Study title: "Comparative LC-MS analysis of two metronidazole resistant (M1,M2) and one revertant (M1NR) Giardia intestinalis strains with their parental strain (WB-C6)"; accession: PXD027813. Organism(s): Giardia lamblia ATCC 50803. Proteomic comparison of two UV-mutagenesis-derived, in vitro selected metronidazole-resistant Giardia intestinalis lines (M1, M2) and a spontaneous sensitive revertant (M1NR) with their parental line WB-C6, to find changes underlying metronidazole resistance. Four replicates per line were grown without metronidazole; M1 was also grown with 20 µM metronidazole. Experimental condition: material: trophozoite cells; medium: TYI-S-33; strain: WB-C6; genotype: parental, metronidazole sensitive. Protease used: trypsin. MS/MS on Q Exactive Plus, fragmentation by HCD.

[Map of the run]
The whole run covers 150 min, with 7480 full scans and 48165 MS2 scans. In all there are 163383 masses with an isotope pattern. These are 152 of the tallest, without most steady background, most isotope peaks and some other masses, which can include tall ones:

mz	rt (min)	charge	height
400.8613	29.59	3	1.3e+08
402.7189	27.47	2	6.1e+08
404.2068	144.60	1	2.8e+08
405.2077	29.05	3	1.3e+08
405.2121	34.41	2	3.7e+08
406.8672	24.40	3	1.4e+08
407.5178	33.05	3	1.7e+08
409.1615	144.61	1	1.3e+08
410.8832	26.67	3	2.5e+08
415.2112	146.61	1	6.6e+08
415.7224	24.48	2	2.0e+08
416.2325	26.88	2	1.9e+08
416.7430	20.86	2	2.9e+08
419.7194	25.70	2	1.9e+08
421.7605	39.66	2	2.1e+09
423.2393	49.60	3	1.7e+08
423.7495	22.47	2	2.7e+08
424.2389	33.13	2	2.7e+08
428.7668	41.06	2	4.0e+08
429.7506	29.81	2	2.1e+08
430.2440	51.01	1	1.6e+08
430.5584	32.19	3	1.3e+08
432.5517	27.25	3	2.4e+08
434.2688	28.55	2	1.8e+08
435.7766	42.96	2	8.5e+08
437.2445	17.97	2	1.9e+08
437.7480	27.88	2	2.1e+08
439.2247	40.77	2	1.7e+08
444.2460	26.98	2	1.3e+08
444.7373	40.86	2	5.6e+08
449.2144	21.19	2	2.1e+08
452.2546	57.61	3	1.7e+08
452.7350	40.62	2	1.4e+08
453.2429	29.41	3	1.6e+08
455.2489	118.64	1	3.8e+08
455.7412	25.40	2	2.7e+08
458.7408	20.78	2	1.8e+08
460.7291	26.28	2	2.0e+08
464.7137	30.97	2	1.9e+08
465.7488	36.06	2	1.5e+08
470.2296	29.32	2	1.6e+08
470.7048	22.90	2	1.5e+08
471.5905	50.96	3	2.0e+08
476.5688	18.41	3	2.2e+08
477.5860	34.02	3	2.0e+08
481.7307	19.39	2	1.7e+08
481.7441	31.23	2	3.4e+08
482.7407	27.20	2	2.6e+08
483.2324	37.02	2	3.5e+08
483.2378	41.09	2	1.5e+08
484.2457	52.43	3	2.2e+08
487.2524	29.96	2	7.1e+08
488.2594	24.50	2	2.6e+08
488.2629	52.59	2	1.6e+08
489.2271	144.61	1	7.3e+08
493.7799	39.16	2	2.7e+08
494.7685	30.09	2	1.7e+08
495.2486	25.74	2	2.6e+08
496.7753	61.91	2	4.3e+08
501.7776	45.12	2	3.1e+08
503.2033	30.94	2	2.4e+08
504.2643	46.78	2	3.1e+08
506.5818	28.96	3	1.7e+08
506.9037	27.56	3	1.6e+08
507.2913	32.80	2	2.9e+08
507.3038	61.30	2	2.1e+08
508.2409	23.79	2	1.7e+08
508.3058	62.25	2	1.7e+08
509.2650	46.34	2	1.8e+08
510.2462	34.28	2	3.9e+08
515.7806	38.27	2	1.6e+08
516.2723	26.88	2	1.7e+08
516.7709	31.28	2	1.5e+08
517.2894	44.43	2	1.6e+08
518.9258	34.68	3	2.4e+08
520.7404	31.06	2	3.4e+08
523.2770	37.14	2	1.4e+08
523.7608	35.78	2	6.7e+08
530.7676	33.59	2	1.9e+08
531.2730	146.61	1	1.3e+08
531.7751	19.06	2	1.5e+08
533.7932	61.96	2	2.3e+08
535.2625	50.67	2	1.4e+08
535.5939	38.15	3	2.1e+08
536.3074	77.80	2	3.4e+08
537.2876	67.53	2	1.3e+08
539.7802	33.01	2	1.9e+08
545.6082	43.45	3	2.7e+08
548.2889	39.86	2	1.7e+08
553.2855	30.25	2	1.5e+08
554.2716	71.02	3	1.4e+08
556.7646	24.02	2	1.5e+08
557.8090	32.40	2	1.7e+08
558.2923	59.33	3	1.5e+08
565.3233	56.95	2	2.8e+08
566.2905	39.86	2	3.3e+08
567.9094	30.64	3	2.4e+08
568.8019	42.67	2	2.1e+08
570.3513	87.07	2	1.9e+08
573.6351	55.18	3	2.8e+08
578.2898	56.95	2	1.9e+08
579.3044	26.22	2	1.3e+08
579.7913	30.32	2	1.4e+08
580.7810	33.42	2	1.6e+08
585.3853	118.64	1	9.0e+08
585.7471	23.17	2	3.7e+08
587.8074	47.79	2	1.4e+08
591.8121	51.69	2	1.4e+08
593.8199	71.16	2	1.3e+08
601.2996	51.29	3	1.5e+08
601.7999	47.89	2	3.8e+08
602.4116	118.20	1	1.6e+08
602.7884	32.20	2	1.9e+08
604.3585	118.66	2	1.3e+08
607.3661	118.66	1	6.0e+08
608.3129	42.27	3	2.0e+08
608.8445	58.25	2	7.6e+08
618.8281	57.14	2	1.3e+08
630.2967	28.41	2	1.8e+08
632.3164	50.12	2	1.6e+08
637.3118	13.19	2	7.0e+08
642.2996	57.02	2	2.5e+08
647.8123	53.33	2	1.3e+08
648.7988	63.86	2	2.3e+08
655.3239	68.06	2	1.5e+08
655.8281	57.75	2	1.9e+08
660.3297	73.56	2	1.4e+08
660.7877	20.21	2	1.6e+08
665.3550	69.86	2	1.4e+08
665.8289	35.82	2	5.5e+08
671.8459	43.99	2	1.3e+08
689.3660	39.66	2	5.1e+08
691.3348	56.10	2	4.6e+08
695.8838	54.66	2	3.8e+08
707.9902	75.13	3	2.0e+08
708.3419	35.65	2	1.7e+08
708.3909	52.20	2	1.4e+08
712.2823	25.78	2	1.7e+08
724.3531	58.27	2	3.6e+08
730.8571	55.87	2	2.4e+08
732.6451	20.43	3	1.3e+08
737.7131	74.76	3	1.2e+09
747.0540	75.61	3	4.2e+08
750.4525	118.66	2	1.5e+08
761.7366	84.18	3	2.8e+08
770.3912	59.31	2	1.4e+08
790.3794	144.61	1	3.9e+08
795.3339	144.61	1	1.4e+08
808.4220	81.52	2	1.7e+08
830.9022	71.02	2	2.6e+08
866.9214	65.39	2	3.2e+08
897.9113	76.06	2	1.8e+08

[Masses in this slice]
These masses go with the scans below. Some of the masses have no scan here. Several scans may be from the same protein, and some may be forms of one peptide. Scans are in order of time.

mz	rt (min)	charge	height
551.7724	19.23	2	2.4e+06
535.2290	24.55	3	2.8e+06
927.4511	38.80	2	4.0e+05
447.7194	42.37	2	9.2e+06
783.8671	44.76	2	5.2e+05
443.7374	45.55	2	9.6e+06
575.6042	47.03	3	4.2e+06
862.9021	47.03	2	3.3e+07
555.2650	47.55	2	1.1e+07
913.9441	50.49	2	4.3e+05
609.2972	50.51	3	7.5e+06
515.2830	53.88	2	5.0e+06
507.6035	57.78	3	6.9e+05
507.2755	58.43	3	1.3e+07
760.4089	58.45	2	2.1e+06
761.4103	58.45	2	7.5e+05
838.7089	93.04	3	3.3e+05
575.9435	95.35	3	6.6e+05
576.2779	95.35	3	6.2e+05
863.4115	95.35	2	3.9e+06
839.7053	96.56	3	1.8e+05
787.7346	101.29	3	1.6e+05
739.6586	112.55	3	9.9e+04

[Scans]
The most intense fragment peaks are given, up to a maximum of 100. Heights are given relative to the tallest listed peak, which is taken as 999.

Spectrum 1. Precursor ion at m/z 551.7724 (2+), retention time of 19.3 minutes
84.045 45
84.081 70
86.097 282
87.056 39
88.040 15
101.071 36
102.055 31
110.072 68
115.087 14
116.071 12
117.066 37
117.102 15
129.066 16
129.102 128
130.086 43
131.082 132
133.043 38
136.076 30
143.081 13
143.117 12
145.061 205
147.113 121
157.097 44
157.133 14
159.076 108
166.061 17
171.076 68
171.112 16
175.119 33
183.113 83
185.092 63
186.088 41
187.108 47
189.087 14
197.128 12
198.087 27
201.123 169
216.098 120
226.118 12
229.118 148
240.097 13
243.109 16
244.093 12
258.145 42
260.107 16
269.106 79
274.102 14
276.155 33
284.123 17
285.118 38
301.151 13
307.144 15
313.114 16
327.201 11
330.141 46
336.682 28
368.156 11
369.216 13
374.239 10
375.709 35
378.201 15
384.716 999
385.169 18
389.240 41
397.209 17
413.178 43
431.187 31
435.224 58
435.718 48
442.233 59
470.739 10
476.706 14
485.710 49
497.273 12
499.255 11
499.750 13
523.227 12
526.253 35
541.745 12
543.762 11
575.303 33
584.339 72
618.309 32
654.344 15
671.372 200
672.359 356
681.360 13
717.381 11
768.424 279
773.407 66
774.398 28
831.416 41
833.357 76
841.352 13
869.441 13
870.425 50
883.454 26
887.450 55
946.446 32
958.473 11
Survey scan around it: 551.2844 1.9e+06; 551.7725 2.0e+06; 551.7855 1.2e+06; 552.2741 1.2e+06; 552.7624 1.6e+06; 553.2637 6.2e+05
Putative peptide: SGANTPGEIEK, near certain
Fragment assignments: 672.359 (y6) | 86.097 (imm(L/I)) | 145.061 (b2) | 129.102 (y1-H2O) | 147.113 (y1) | 216.098 (b3) | 84.081 (imm(K-NH3)) | 773.407 (y7) | 435.224 (y8-H2O++) | 887.450 (y8) | 870.425 (y8-NH3) | 435.718 (y8-NH3++) | 330.141 (b4) | 84.045 (imm(E-H2O)) | 130.086 (y1-NH3) | 413.178 (b5-H2O) | 258.145 (y2-H2O) | 389.240 (y3) | 87.056 (imm(N)) | 117.066 (a2) | 526.253 (int. PGEIE) | 276.155 (y2) | 575.303 (y5) | 102.055 (imm(E)) | 431.187 (b5) | 336.682 (y6++) | 198.087 (b3-H2O) | 385.169 (int. TPGE) | 284.123 (int. PGE) | 397.209 (int. PGEI) | 243.109 (int. GAN) | 313.114 (b4-NH3) | 654.344 (y6-H2O) | 378.201 (y7-H2O++) | 869.441 (y8-H2O) | 499.255 (y10-H2O++) | 470.739 (y9-H2O++)

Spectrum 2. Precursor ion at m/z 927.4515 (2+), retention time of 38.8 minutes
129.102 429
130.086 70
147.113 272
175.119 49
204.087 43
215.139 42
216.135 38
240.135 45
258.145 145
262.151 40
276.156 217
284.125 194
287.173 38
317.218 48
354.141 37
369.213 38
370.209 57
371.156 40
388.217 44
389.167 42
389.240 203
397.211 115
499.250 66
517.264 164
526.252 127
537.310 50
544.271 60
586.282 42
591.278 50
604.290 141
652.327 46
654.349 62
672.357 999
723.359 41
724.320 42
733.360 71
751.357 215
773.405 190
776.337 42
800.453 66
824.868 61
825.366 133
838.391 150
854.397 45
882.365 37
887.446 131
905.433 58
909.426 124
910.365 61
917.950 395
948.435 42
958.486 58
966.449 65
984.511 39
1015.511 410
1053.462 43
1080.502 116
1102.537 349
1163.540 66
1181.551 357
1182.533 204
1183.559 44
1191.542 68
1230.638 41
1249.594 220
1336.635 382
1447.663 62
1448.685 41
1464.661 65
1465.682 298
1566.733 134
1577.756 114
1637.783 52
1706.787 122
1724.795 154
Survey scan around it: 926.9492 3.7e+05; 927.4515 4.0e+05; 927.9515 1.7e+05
Putative peptide: KSATESFSGANTPGEIEK at M+1, near certain
Fragment assignments: 672.357 (y6) | 129.102 (y1-H2O) | 1015.511 (y10) | 917.950 (precursor-H2O++) | 1336.635 (y13) | 1181.551 (b12) | 1102.537 (y11) | 1465.682 (y14) | 147.113 (y1) | 1249.594 (y12) | 276.156 (y2) | 751.357 (b7) | 389.240 (y3) | 284.125 (int. PGE) | 773.405 (y7) | 517.264 (b5) | 1724.795 (y17) | 838.391 (b8) | 258.145 (y2-H2O) | 604.290 (b6) | 1566.733 (y15) | 887.446 (y8) | 526.252 (int. PGEIE) | 1706.787 (b17) | 1080.502 (b11) | 397.211 (int. PGEI) | 1577.756 (b16) | 733.360 (b7-H2O) | 130.086 (y1-NH3) | 499.250 (b5-H2O) | 1163.540 (b12-H2O) | 966.449 (b10) | 1464.661 (b15) | 1447.663 (y14-H2O) | 654.349 (y6-H2O) | 958.486 (y9) | 370.209 (b4-H2O) | 1637.783 (y16) | 591.278 (b12++) | 854.397 (y17-NH3++) | 388.217 (b4) | 948.435 (b10-H2O) | 389.167 (int. SATE) | 586.282 (b6-H2O) | 724.320 (b15-NH3++) | 216.135 (b2) | 287.173 (b3)

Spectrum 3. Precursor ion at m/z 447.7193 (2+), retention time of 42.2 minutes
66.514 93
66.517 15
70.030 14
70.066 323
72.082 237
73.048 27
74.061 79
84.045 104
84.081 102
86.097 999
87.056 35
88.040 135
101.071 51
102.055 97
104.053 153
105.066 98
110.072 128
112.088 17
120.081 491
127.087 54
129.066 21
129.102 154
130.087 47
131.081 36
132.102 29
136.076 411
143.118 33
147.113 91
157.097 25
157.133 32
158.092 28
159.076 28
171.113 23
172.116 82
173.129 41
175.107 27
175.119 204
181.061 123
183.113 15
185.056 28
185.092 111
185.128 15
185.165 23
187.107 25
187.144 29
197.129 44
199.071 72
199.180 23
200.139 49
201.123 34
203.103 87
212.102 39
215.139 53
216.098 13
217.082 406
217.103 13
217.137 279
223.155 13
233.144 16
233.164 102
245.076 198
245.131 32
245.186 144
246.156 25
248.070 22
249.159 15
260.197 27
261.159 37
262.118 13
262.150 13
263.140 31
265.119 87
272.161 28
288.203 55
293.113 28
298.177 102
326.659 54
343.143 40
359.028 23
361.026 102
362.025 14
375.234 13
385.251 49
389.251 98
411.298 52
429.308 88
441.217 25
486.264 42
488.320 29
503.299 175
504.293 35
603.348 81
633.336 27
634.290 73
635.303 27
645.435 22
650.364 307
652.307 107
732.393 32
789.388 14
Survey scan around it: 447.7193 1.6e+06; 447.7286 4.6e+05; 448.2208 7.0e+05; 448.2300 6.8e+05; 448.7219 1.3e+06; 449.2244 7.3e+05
Putative peptide: DEFNTLR, likely
Fragment assignments: 86.097 (imm(L/I)) | 120.081 (imm(F)) | 217.082 (a2) | 650.364 (y5) | 175.119 (y1) | 245.076 (b2) | 503.299 (y4) | 88.040 (a1) | 84.045 (imm(E-H2O)) | 389.251 (y3) | 102.055 (imm(E)) | 74.061 (imm(T)) | 288.203 (y2) | 486.264 (y4-NH3) | 87.056 (imm(N)) | 158.092 (y1-NH3) | 633.336 (y5-NH3) | 112.088 (imm(R-NH3))

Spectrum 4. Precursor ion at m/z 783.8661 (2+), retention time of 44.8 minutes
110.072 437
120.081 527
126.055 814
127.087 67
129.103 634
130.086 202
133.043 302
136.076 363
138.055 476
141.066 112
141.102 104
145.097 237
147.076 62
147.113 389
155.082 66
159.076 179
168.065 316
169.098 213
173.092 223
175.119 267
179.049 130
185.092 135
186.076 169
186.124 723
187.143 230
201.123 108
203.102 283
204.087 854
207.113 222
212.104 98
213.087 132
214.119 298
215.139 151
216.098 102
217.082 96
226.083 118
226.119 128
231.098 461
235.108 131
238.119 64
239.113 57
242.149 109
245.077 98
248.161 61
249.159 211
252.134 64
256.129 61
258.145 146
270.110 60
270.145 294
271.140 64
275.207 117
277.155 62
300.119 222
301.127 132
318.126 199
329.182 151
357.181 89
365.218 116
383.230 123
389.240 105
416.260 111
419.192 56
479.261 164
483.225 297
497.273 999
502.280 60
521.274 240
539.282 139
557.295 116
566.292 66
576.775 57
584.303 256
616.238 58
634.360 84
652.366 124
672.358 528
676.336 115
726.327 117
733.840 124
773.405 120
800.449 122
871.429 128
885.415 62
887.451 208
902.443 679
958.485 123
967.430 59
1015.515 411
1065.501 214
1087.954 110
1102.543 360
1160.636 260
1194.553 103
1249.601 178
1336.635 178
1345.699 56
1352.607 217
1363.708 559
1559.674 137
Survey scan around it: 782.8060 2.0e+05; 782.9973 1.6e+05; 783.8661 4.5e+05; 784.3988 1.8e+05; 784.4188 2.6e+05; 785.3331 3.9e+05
Compared with scan 1, this peptide measures about 464.19 Da heavier. Recurring here: that scan's y1, y3, y6, y7 and y8.
Putative peptide: TESFSGANTPGEIEK, near certain
Fragment assignments: 129.103 (y1-H2O) | 672.358 (y6) | 120.081 (imm(F)) | 231.098 (b2) | 1015.515 (y10) | 147.113 (y1) | 1102.543 (y11) | 203.102 (a2) | 300.119 (b3-H2O) | 887.451 (y8) | 130.086 (y1-NH3) | 318.126 (b3) | 1249.601 (y12) | 1336.635 (y13) | 258.145 (y2-H2O) | 213.087 (b2-H2O) | 958.485 (y9) | 773.405 (y7) | 557.295 (y5-H2O) | 389.240 (y3) | 216.098 (int. SGA) | 238.119 (int. TPG-H2O) | 256.129 (int. TPG)

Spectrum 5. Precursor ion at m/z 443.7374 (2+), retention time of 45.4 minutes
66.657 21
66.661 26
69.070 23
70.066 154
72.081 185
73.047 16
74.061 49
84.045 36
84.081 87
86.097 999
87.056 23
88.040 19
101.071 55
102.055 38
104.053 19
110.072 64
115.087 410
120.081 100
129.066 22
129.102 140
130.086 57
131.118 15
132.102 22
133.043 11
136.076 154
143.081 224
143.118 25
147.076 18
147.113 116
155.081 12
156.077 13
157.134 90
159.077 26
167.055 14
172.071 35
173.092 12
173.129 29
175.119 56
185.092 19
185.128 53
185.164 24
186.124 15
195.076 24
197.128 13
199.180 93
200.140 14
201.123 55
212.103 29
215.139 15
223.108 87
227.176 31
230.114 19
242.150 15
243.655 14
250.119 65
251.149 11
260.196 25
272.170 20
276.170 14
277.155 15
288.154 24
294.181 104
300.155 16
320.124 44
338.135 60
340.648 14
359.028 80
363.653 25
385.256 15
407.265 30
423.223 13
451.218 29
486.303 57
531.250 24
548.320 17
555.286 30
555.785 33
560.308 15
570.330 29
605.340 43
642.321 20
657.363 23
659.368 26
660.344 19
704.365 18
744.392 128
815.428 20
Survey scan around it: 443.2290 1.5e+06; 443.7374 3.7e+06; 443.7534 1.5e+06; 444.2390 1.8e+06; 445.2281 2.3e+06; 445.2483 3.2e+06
Putative peptide: AASSYLFK, near certain
Fragment assignments: 86.097 (imm(L/I)) | 115.087 (a2) | 143.081 (b2) | 136.076 (imm(Y)) | 129.102 (y1-H2O) | 744.392 (y6) | 147.113 (y1) | 294.181 (y2) | 120.081 (imm(F)) | 84.081 (imm(K-NH3)) | 338.135 (int. SSY) | 130.086 (y1-NH3) | 320.124 (int. SSY-H2O) | 407.265 (y3) | 570.330 (y4) | 212.103 (b3-H2O) | 451.218 (int. SSYL) | 159.077 (int. AS) | 657.363 (y5) | 815.428 (y7) | 230.114 (b3) | 277.155 (y2-NH3) | 276.170 (y2-H2O)

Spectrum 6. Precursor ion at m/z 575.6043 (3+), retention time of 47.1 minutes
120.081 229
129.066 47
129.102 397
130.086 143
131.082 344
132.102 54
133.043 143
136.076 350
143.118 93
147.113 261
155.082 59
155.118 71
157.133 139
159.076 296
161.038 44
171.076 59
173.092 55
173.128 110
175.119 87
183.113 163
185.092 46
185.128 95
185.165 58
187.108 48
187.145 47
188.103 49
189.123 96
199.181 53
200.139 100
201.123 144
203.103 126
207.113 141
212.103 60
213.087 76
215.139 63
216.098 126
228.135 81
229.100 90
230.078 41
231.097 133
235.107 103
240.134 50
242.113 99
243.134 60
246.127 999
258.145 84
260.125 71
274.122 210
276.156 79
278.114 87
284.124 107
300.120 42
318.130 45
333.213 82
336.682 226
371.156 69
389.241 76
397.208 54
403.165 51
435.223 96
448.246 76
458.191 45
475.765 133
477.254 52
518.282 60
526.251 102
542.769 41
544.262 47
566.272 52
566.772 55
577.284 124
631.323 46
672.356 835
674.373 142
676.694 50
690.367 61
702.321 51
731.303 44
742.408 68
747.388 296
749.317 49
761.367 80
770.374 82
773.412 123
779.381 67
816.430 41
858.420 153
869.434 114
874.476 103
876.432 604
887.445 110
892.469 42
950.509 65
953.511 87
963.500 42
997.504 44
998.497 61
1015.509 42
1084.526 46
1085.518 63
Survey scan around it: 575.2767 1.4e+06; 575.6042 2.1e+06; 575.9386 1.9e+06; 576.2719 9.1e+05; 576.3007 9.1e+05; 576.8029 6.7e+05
Compared with scan 4, this peptide measures about 158.07 Da heavier. The peaks in common include that scan's y1, y3, y6, y7, y8 and y10.
Putative peptide: SATESFSGANTPGEIEK, near certain
Fragment assignments: 672.356 (y6) | 129.102 (y1-H2O) | 131.082 (a2) | 159.076 (b2) | 147.113 (y1) | 120.081 (imm(F)) | 336.682 (y6++) | 130.086 (y1-NH3) | 216.098 (int. SGA) | 773.412 (y7) | 869.434 (y8-H2O) | 887.445 (y8) | 284.124 (int. PGE) | 526.251 (int. PGEIE) | 242.113 (b3-H2O) | 435.223 (y8-H2O++) | 258.145 (y2-H2O) | 276.156 (y2) | 389.241 (y3) | 260.125 (b3) | 371.156 (b4-H2O) | 1085.518 (y11-NH3) | 518.282 (y4) | 397.208 (int. PGEI) | 749.317 (b8-H2O) | 1084.526 (y11-H2O) | 458.191 (b5-H2O) | 318.130 (int. TES) | 997.504 (y10-H2O) | 300.120 (int. TES-H2O) | 1015.509 (y10) | 542.769 (y11-H2O++)

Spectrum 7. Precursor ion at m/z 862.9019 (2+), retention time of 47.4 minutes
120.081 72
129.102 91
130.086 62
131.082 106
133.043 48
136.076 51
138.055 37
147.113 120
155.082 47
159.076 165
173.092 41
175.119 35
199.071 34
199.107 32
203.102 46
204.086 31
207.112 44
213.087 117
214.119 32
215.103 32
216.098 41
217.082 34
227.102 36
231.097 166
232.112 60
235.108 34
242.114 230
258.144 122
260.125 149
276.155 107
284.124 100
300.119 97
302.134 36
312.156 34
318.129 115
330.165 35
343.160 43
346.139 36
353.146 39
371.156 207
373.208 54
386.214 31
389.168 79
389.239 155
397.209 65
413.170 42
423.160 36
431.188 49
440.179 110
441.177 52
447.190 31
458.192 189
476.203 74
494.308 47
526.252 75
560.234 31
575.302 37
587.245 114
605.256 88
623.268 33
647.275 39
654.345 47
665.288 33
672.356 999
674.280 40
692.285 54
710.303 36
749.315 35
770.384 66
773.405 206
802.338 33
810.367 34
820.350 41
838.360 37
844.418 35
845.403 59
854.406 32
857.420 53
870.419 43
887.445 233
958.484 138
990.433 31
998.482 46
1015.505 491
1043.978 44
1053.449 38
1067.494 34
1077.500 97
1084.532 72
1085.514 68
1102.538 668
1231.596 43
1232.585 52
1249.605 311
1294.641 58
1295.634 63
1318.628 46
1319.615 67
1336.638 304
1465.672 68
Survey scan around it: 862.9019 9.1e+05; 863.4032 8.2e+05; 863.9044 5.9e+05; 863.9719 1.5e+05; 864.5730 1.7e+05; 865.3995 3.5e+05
The same neutral mass as scan 6, in a different charge state and at about the same time. Shared peaks include scan 6's b3, y1, y2, y3, y6, y7, y8 and y10.
Putative peptide: SATESFSGANTPGEIEK, near certain
Fragment assignments: 672.356 (y6) | 1102.538 (y11) | 1015.505 (y10) | 1249.605 (y12) | 1336.638 (y13) | 887.445 (y8) | 242.114 (b3-H2O) | 371.156 (b4-H2O) | 773.405 (y7) | 458.192 (b5-H2O) | 231.097 (int. TE) | 159.076 (b2) | 389.239 (y3) | 260.125 (b3) | 958.484 (y9) | 258.144 (y2-H2O) | 147.113 (y1) | 213.087 (int. TE-H2O) | 318.129 (int. TES) | 276.155 (y2) | 131.082 (a2) | 284.124 (int. PGE) | 300.119 (int. TES-H2O) | 129.102 (y1-H2O) | 605.256 (b6-H2O) | 389.168 (b4) | 526.252 (int. PGEIE) | 476.203 (b5) | 120.081 (imm(F)) | 1084.532 (y11-H2O) | 1085.514 (y11-NH3) | 1465.672 (y14) | 1319.615 (y13-NH3) | 397.209 (int. PGEI) | 130.086 (y1-NH3) | 692.285 (b7-H2O) | 1232.585 (y12-NH3) | 654.345 (y6-H2O) | 155.082 (int. PG) | 1318.628 (y13-H2O) | 998.482 (y10-NH3) | 203.102 (int. TE-CO) | 207.112 (int. SF-CO) | 870.419 (y8-NH3) | 1231.596 (y12-H2O) | 820.350 (b9-H2O) | 173.092 (int. AT) | 216.098 (int. NT) | 1053.449 (b11) | 838.360 (b9) | 575.302 (y5) | 710.303 (b7) | 302.134 (int. ATE) | 749.315 (b8-H2O) | 235.108 (int. SF) | 810.367 (a9) | 199.071 (int. ES-H2O) | 217.082 (int. ES) | 623.268 (b6) | 199.107 (int. TP)

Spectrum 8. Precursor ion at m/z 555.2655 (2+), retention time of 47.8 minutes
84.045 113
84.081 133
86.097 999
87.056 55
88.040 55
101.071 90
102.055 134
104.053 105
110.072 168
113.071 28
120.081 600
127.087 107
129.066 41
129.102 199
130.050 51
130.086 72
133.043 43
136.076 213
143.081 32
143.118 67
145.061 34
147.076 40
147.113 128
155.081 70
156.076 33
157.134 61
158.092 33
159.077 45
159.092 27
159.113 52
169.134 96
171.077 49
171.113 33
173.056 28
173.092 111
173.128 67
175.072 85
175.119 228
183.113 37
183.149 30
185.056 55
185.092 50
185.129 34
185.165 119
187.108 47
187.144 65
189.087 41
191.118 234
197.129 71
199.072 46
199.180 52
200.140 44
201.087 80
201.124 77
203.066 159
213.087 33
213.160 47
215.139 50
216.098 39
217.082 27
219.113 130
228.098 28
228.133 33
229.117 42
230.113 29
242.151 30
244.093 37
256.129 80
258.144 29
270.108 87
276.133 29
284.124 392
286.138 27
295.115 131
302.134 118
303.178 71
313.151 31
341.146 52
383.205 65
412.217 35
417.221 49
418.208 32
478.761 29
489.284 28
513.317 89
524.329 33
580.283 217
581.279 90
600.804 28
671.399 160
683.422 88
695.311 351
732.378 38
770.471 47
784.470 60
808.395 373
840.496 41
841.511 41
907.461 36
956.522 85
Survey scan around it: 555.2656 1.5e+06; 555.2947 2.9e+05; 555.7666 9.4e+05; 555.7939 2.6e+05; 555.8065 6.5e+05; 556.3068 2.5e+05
Putative peptide: DSVLDYNGAR, near certain
Fragment assignments: 86.097 (imm(L/I)) | 284.124 (b3-H2O) | 808.395 (y7) | 695.311 (y6) | 175.119 (y1) | 580.283 (y5) | 136.076 (imm(Y)) | 203.066 (b2) | 302.134 (b3) | 175.072 (a2) | 303.178 (y3) | 185.056 (b2-H2O) | 87.056 (imm(N)) | 88.040 (a1) | 417.221 (y4) | 907.461 (y8) | 158.092 (y1-NH3)

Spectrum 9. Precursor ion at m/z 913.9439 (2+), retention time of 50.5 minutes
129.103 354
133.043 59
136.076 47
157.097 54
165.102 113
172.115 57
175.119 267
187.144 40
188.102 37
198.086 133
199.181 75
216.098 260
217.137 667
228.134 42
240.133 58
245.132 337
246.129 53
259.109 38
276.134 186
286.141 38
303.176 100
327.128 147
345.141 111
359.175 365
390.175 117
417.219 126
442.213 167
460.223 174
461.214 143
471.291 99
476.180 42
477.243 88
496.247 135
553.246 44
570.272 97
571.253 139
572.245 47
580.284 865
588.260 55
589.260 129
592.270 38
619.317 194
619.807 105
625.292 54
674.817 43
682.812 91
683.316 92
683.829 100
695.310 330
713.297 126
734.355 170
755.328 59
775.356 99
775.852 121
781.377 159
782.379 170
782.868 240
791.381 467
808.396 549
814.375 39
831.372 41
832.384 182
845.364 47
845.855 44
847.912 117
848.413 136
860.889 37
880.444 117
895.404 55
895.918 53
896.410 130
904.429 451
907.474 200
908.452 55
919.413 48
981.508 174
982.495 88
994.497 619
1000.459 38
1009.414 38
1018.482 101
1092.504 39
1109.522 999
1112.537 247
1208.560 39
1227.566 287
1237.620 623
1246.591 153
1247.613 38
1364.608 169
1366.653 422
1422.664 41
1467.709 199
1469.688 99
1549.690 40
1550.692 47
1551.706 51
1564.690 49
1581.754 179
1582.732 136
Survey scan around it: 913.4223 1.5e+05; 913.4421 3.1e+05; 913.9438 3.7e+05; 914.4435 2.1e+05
Putative peptide: MINTEKDSVLDYNGAR at M+1, near certain
Fragment assignments: 1109.522 (y10) | 580.284 (y5) | 217.137 (a2) | 1237.620 (y11) | 994.497 (y9) | 808.396 (y7) | 791.381 (y14++) | 904.429 (precursor-H2O++) | 1366.653 (y12) | 359.175 (b3) | 245.132 (b2) | 695.310 (y6) | 175.119 (y1) | 216.098 (int. NT) | 782.868 (y14-NH3++) | 907.474 (y8) | 1467.709 (y13) | 619.317 (y11++) | 832.384 (b7) | 1581.754 (y14) | 460.223 (b4) | 734.355 (y13++) | 782.379 (y14-H2O++) | 442.213 (b4-H2O) | 1246.591 (b11) | 327.128 (int. NTE-H2O) | 571.253 (b5-H2O) | 848.413 (y15++ isotope) | 198.086 (int. NT-H2O) | 589.260 (b5) | 417.219 (y4) | 847.912 (y15++) | 345.141 (int. NTE) | 1018.482 (b9) | 683.829 (y12++) | 303.176 (y3) | 919.413 (b8) | 136.076 (imm(Y)) | 572.245 (b5-NH3) | 674.817 (y12-H2O++) | 228.134 (int. IN) | 814.375 (b7-H2O) | 1092.504 (y10-NH3) | 1000.459 (b9-H2O) | 188.102 (int. NT-CO)

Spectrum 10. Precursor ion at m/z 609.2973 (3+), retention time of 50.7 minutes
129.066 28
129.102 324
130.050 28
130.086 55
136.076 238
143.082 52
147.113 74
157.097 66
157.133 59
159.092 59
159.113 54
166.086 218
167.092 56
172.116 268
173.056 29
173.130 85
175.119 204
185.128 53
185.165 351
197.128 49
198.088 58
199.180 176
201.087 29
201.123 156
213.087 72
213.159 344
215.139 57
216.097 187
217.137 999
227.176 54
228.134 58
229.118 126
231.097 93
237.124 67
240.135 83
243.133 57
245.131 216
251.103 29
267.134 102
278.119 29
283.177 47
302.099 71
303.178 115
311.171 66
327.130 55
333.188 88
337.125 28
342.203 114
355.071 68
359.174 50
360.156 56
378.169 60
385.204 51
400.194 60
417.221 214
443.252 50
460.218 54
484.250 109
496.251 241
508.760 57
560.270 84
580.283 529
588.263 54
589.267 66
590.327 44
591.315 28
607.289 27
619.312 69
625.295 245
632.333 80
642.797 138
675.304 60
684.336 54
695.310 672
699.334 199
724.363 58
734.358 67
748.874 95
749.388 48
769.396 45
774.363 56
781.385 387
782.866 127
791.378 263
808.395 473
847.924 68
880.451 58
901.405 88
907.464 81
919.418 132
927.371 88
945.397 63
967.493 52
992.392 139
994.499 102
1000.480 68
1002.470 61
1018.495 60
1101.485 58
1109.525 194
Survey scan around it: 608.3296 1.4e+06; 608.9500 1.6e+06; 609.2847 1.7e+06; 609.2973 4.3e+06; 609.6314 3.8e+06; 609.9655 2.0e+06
Against scan 8, this peptide measures about 716.35 Da heavier. Shared peaks include that scan's y1, y3, y4, y5, y6, y7 and y8. Moved by the same mass: that scan's b2 to 919.418 (b8 here), b3 to 1018.495 (b9 here).
Putative peptide: MINTEKDSVLDYNGAR, near certain
Fragment assignments: 217.137 (a2) | 695.310 (y6) | 580.283 (y5) | 808.395 (y7) | 185.165 (int. VL-CO) | 213.159 (int. VL) | 791.378 (y14++) | 136.076 (imm(Y)) | 245.131 (b2) | 417.221 (y4) | 175.119 (y1) | 1109.525 (y10) | 216.097 (int. NT) | 201.123 (int. LD-CO) | 919.418 (b8) | 782.866 (y14-NH3++) | 229.118 (int. LD) | 303.178 (y3) | 994.499 (y9) | 231.097 (int. TE) | 901.405 (b8-H2O) | 907.464 (y8) | 213.087 (int. TE-H2O) | 619.312 (y11++) | 847.924 (y15++) | 1000.480 (b9-H2O) | 734.358 (y13++) | 589.267 (b5) | 1018.495 (b9) | 400.194 (y4-NH3) | 198.088 (int. NT-H2O) | 228.134 (int. IN) | 460.218 (b4) | 359.174 (b3) | 129.066 (int. GA)

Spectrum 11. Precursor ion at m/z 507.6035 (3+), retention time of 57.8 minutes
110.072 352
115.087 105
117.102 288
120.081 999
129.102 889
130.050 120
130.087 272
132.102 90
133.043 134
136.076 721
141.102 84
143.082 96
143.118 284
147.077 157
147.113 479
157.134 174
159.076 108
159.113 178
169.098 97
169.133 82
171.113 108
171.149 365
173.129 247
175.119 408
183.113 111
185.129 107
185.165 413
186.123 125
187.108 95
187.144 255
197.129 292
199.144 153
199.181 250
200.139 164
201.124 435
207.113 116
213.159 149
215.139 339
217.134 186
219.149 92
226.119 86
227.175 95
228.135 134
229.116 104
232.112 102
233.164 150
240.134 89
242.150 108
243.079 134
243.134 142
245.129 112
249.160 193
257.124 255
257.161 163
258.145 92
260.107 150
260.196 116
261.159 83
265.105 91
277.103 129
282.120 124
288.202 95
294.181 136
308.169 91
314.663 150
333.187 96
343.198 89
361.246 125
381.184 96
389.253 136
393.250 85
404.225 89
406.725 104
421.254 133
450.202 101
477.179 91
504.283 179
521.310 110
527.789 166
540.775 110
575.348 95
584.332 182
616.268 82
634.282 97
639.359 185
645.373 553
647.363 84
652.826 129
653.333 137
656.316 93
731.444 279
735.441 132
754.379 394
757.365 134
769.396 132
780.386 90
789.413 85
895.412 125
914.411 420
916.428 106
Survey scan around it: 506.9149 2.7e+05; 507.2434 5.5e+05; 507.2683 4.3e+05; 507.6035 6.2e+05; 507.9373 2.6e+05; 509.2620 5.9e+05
Putative peptide: VVELGKDEFN(+0.98)TLR, very likely
Fragment assignments: 120.081 (imm(F)) | 175.119 (y1) | 171.149 (a2) | 504.283 (y4) | 199.144 (b2) | 653.333 (y11-H2O++ isotope) | 389.253 (y3) | 652.826 (y11-H2O++) | 895.412 (y7) | 186.123 (y3-H2O++) | 540.775 (y9++) | 288.202 (y2) | 780.386 (y6)

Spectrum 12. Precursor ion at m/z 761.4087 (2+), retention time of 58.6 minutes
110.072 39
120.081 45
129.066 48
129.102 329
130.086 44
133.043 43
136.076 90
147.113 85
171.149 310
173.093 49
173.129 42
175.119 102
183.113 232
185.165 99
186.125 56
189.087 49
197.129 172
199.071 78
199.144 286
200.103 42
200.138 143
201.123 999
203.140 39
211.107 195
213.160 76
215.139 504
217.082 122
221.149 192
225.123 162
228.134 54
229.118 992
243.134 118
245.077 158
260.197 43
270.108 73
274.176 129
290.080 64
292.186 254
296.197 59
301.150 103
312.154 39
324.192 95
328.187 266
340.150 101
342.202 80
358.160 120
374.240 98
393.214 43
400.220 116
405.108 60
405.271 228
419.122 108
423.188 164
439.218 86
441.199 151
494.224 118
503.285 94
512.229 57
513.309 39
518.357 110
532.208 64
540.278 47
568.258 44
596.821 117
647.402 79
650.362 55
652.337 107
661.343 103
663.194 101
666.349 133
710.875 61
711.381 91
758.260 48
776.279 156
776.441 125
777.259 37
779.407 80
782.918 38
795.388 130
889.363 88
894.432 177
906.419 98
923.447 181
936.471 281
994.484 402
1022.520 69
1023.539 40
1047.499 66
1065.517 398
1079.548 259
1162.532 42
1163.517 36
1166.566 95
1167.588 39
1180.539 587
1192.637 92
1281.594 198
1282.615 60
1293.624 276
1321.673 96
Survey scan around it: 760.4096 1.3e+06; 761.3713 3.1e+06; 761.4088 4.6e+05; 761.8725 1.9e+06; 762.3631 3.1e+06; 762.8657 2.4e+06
Putative peptide: VVELGKDEFNTLR at M+2, very likely
Fragment assignments: 171.149 (a2) | 199.144 (b2) | 328.187 (b3) | 1079.548 (y9) | 894.432 (y7) | 596.821 (y10++) | 652.337 (y11-H2O++) | 661.343 (y11++) | 175.119 (y1) | 1321.673 (y11) | 1192.637 (y10) | 711.381 (y12++ isotope) | 779.407 (y6) | 1022.520 (y8) | 710.875 (y12++) | 650.362 (y5) | 540.278 (y9++) | 120.081 (imm(F))

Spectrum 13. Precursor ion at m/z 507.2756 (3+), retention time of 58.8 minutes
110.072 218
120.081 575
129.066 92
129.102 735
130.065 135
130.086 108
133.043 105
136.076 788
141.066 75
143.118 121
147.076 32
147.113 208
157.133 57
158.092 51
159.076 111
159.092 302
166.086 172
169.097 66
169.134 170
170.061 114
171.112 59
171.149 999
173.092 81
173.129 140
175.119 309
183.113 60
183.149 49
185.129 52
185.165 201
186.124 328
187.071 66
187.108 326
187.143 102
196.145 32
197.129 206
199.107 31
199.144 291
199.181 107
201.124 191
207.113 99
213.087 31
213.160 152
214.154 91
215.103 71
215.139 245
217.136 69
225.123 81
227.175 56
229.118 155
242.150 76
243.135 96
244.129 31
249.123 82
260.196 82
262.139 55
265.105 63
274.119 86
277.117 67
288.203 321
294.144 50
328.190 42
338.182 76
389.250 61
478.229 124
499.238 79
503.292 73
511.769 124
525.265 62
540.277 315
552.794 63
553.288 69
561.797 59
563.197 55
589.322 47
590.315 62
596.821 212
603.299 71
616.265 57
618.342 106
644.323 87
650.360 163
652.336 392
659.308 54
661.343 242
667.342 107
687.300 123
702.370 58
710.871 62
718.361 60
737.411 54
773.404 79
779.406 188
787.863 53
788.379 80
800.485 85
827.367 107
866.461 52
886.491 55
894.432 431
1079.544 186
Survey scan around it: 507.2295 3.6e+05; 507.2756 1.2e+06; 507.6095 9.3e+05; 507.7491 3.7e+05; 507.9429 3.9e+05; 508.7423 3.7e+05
Compared with scan 11, the neutral mass is about 0.98 Da lighter. Recurring here: scan 11's b2, y1, y2 and y3. Moved by the same mass, divided by the ion's charge: that scan's y4 to 503.292, y6 to 779.406, y7 to 894.432, y9++ to 540.277.
Putative peptide: VVELGKDEFNTLR, near certain
Fragment assignments: 171.149 (a2) | 120.081 (imm(F)) | 894.432 (y7) | 652.336 (y11-H2O++) | 186.124 (y3-H2O++) | 288.203 (y2) | 540.277 (y9++) | 175.119 (y1) | 199.144 (b2) | 661.343 (y11++) | 596.821 (y10++) | 779.406 (y6) | 1079.544 (y9) | 650.360 (y5) | 511.769 (y8++) | 503.292 (y4) | 710.871 (y12++) | 389.250 (y3) | 702.370 (y12-NH3++) | 158.092 (y1-NH3) | 328.190 (b3)

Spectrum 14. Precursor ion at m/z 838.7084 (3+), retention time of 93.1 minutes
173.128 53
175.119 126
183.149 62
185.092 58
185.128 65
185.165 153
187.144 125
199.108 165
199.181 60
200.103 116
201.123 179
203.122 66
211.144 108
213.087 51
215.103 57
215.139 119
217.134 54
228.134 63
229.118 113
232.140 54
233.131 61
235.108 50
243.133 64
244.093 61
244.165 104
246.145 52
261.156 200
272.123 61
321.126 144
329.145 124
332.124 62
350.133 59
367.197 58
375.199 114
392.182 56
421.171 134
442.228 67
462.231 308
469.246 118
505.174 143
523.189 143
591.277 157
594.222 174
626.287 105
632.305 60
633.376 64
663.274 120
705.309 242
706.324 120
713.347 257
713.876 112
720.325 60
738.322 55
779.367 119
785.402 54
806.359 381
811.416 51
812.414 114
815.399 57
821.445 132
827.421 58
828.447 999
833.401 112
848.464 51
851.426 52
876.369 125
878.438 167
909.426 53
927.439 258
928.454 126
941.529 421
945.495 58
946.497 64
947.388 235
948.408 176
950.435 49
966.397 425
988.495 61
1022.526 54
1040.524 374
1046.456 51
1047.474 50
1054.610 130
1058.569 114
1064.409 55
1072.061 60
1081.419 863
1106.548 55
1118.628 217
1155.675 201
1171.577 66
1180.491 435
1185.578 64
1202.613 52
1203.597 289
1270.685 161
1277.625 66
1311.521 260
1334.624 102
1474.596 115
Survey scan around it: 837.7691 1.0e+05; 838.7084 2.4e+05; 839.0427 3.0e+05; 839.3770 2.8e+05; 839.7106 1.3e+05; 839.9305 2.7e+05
Putative peptide: AGAELDGVVDLYMVDC(+57.02)TNESNGGK, near certain
Fragment assignments: 1081.419 (y10) | 1180.491 (y11) | 966.397 (y9) | 806.359 (y8) | 1040.524 (b11) | 462.231 (y5) | 1203.597 (b12) | 1311.521 (y12) | 927.439 (b10) | 713.347 (b8) | 705.309 (y7) | 261.156 (y3) | 591.277 (y6) | 505.174 (int. C(+57.02)TNE) | 329.145 (b4) | 200.103 (b3) | 1474.596 (y13) | 375.199 (y4) | 812.414 (b9) | 1334.624 (b13) | 442.228 (b5) | 1185.578 (b12-H2O) | 272.123 (int. DGV) | 392.182 (int. DLY) | 1022.526 (b11-H2O) | 909.426 (b10-H2O)

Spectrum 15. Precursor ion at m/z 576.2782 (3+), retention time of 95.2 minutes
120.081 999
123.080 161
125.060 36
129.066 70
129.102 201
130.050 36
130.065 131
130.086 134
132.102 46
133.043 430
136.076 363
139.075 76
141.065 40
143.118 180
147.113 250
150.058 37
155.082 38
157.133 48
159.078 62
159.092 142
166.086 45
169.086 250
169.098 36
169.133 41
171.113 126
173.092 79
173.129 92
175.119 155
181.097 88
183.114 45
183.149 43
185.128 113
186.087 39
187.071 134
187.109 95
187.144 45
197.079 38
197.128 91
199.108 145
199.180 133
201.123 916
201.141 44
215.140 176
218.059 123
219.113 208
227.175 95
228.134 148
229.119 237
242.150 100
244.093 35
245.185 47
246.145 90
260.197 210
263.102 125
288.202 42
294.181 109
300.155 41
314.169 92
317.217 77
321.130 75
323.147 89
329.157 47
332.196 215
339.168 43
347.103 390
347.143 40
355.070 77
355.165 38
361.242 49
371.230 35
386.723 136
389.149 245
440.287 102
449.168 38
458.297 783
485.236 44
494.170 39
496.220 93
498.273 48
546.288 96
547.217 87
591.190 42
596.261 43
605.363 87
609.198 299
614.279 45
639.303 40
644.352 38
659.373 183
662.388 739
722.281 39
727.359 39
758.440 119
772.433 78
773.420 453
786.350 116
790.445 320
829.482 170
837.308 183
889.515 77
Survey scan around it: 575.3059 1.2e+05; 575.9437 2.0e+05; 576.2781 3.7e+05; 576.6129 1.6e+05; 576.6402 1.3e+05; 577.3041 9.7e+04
Putative peptide: DLC(+57.02)GEFDVQGFPTIK at M+1, near certain
Fragment assignments: 120.081 (imm(F)) | 201.123 (a2) | 458.297 (y4) | 662.388 (y6) | 773.420 (y7-NH3) | 133.043 (imm(C(cam))) | 347.103 (int. C(+57.02)GE) | 790.445 (y7) | 147.113 (y1) | 389.149 (b3) | 229.119 (b2) | 260.197 (y2) | 129.102 (y1-H2O) | 837.308 (b7) | 215.140 (int. TI) | 228.134 (int. VQ) | 199.108 (int. PT) | 386.723 (y7-H2O++) | 130.086 (y1-NH3) | 187.071 (int. GE) | 171.113 (int. PT-CO) | 263.102 (int. FD) | 218.059 (int. C(+57.02)G) | 294.181 (y5-H2O++) | 440.287 (y4-H2O) | 197.128 (int. TI-H2O) | 181.097 (int. PT-H2O) | 605.363 (y5) | 772.433 (y7-H2O) | 889.515 (y8) | 159.078 (int. GE-CO) | 361.242 (y3) | 187.144 (int. TI-CO) | 722.281 (b6) | 494.170 (int. C(+57.02)GEF) | 186.087 (int. QG) | 449.168 (int. GEFD)

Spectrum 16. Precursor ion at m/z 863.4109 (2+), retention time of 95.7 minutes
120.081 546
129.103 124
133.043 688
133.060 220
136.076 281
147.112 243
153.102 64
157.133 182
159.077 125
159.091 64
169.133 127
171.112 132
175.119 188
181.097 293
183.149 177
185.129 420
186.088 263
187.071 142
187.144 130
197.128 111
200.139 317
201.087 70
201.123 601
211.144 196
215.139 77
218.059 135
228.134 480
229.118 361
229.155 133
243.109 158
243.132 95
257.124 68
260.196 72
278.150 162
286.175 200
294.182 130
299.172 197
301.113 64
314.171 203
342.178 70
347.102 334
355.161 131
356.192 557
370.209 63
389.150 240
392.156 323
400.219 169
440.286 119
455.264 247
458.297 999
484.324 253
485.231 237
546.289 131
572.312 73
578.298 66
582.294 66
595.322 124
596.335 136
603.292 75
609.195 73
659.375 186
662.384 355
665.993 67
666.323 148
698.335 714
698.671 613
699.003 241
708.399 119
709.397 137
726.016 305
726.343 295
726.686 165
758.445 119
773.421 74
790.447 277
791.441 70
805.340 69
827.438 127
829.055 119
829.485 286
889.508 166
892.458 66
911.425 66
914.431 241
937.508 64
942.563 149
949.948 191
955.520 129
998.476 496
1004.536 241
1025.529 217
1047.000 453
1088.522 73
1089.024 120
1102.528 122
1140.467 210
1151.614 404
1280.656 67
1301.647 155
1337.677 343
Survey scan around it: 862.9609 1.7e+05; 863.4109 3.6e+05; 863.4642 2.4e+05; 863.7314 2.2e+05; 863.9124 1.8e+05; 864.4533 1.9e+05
Putative peptide: DLC(+57.02)GEFDVQGFPTIK, near certain
Fragment assignments: 458.297 (y4) | 133.043 (imm(C(cam))) | 201.123 (a2) | 120.081 (imm(F)) | 1151.614 (y10) | 229.118 (b2) | 662.384 (y6) | 1337.677 (y12) | 347.102 (int. C(+57.02)GE) | 790.447 (y7) | 147.112 (y1) | 1004.536 (y9) | 389.150 (b3) | 889.508 (y8) | 129.103 (y1-H2O) | 440.286 (y4-H2O) | 773.421 (y7-NH3) | 260.196 (y2) | 1280.656 (y11)

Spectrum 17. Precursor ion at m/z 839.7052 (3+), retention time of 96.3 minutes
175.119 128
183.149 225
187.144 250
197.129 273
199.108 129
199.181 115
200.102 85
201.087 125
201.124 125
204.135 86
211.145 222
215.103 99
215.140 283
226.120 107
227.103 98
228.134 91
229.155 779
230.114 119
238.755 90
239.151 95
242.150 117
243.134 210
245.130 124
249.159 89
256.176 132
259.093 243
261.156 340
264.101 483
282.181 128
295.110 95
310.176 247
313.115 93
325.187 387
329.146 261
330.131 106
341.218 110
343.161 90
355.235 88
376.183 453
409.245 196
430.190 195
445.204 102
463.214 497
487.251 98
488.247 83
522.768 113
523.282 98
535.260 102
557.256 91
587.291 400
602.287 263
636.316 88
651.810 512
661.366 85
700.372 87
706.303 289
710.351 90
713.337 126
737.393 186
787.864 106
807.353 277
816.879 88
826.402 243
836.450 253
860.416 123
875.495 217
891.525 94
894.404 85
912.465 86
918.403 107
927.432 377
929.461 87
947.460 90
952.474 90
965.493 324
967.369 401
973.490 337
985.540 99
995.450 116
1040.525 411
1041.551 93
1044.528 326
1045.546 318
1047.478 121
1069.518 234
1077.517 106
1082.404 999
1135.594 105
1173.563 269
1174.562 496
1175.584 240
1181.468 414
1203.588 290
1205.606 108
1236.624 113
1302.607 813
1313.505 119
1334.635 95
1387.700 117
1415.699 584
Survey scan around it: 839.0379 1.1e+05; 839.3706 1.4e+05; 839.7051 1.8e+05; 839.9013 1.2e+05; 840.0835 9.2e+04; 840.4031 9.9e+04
Putative peptide: AGAELDGVVDLYMVDC(+57.02)TNESN(+0.98)GGK at M+2, likely
Fragment assignments: 1082.404 (y10) | 1415.699 (b14-H2O) | 463.214 (y5) | 376.183 (y4) | 1181.468 (y11) | 1040.525 (b11) | 967.369 (y9) | 927.432 (b10) | 261.156 (y3) | 1203.588 (b12) | 706.303 (y7) | 807.353 (y8) | 329.146 (b4) | 713.337 (b8) | 445.204 (y5-H2O) | 1334.635 (b13) | 557.256 (b6) | 204.135 (y2) | 200.102 (b3)

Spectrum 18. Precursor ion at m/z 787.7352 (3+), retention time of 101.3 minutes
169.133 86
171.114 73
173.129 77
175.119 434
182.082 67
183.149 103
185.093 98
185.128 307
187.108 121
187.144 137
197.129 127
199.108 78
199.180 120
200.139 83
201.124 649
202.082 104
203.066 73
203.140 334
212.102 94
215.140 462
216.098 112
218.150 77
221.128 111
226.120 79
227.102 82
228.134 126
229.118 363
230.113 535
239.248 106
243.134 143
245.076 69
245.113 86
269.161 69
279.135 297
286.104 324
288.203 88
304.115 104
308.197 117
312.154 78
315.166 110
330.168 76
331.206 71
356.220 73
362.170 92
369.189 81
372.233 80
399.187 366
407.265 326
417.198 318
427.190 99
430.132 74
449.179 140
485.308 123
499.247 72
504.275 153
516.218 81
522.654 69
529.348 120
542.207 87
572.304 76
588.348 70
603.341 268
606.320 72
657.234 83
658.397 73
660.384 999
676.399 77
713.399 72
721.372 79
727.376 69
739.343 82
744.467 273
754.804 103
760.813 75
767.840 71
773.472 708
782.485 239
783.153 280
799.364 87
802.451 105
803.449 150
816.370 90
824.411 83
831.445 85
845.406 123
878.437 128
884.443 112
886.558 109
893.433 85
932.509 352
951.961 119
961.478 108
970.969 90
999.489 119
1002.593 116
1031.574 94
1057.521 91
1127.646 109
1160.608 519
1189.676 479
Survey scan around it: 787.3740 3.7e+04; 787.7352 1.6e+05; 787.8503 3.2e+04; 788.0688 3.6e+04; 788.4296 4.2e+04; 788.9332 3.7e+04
Putative peptide: none found

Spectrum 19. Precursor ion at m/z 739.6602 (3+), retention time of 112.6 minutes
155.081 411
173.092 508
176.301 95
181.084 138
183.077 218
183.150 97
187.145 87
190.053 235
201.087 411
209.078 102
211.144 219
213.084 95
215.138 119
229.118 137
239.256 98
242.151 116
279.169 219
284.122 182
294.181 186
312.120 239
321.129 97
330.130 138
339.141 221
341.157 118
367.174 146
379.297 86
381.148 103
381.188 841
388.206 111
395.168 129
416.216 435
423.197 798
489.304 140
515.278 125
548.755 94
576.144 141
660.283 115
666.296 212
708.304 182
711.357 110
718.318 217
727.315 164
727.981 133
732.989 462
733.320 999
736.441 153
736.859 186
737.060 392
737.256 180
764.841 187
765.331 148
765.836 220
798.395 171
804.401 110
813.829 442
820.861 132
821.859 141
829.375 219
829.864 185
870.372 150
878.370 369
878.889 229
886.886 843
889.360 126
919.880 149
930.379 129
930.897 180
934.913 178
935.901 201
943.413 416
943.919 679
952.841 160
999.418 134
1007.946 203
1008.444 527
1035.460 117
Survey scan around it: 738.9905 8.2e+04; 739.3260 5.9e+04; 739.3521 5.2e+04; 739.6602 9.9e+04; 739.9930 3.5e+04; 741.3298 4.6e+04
Putative peptide: no reliable match

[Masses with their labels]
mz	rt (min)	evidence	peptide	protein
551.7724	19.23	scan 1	SGANTPGEIEK	Protein disulfide isomerase (E2RTR8)
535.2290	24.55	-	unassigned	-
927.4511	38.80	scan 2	KSATESFSGANTPGEIEK at M+1	Protein disulfide isomerase (E2RTR8)
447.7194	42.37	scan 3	DEFNTLR (uncertain)	Protein disulfide isomerase (E2RTR8), if the peptide is right
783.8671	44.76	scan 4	TESFSGANTPGEIEK	Protein disulfide isomerase (E2RTR8)
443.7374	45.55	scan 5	AASSYLFK	Protein disulfide isomerase (E2RTR8)
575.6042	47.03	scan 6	SATESFSGANTPGEIEK	Protein disulfide isomerase (E2RTR8)
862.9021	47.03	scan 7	SATESFSGANTPGEIEK	Protein disulfide isomerase (E2RTR8)
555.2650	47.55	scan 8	DSVLDYNGAR	Protein disulfide isomerase (E2RTR8)
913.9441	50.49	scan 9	MINTEKDSVLDYNGAR at M+1	Protein disulfide isomerase (E2RTR8)
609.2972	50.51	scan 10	MINTEKDSVLDYNGAR	Protein disulfide isomerase (E2RTR8)
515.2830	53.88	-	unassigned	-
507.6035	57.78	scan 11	VVELGKDEFN(+0.98)TLR	Protein disulfide isomerase (E2RTR8)
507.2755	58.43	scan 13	VVELGKDEFNTLR	Protein disulfide isomerase (E2RTR8)
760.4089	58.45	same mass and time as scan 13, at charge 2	VVELGKDEFNTLR	Protein disulfide isomerase (E2RTR8)
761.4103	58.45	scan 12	VVELGKDEFNTLR at M+2	Protein disulfide isomerase (E2RTR8)
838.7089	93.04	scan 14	AGAELDGVVDLYMVDC(+57.02)TNESNGGK	Protein disulfide isomerase (E2RTR8)
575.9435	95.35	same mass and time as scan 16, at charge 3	DLC(+57.02)GEFDVQGFPTIK	Protein disulfide isomerase (E2RTR8)
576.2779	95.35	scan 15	DLC(+57.02)GEFDVQGFPTIK at M+1	Protein disulfide isomerase (E2RTR8)
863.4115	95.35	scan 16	DLC(+57.02)GEFDVQGFPTIK	Protein disulfide isomerase (E2RTR8)
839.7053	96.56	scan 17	AGAELDGVVDLYMVDC(+57.02)TNESN(+0.98)GGK at M+2 (uncertain)	Protein disulfide isomerase (E2RTR8), if the peptide is right
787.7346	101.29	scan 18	unassigned	-
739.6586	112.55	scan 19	unassigned	-

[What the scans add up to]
- Scans 1, 2, 4, 5, 6, 7, 8, 9, 10, 11, 12, 13, 14, 15 and 16: 10 peptides of Protein disulfide isomerase (GL50803_0029487, E2RTR8). These scans cover residues 14-26, 54-108, 157-164 and 210-227 of its 234 residues. Scans 3 and 17 may belong here too.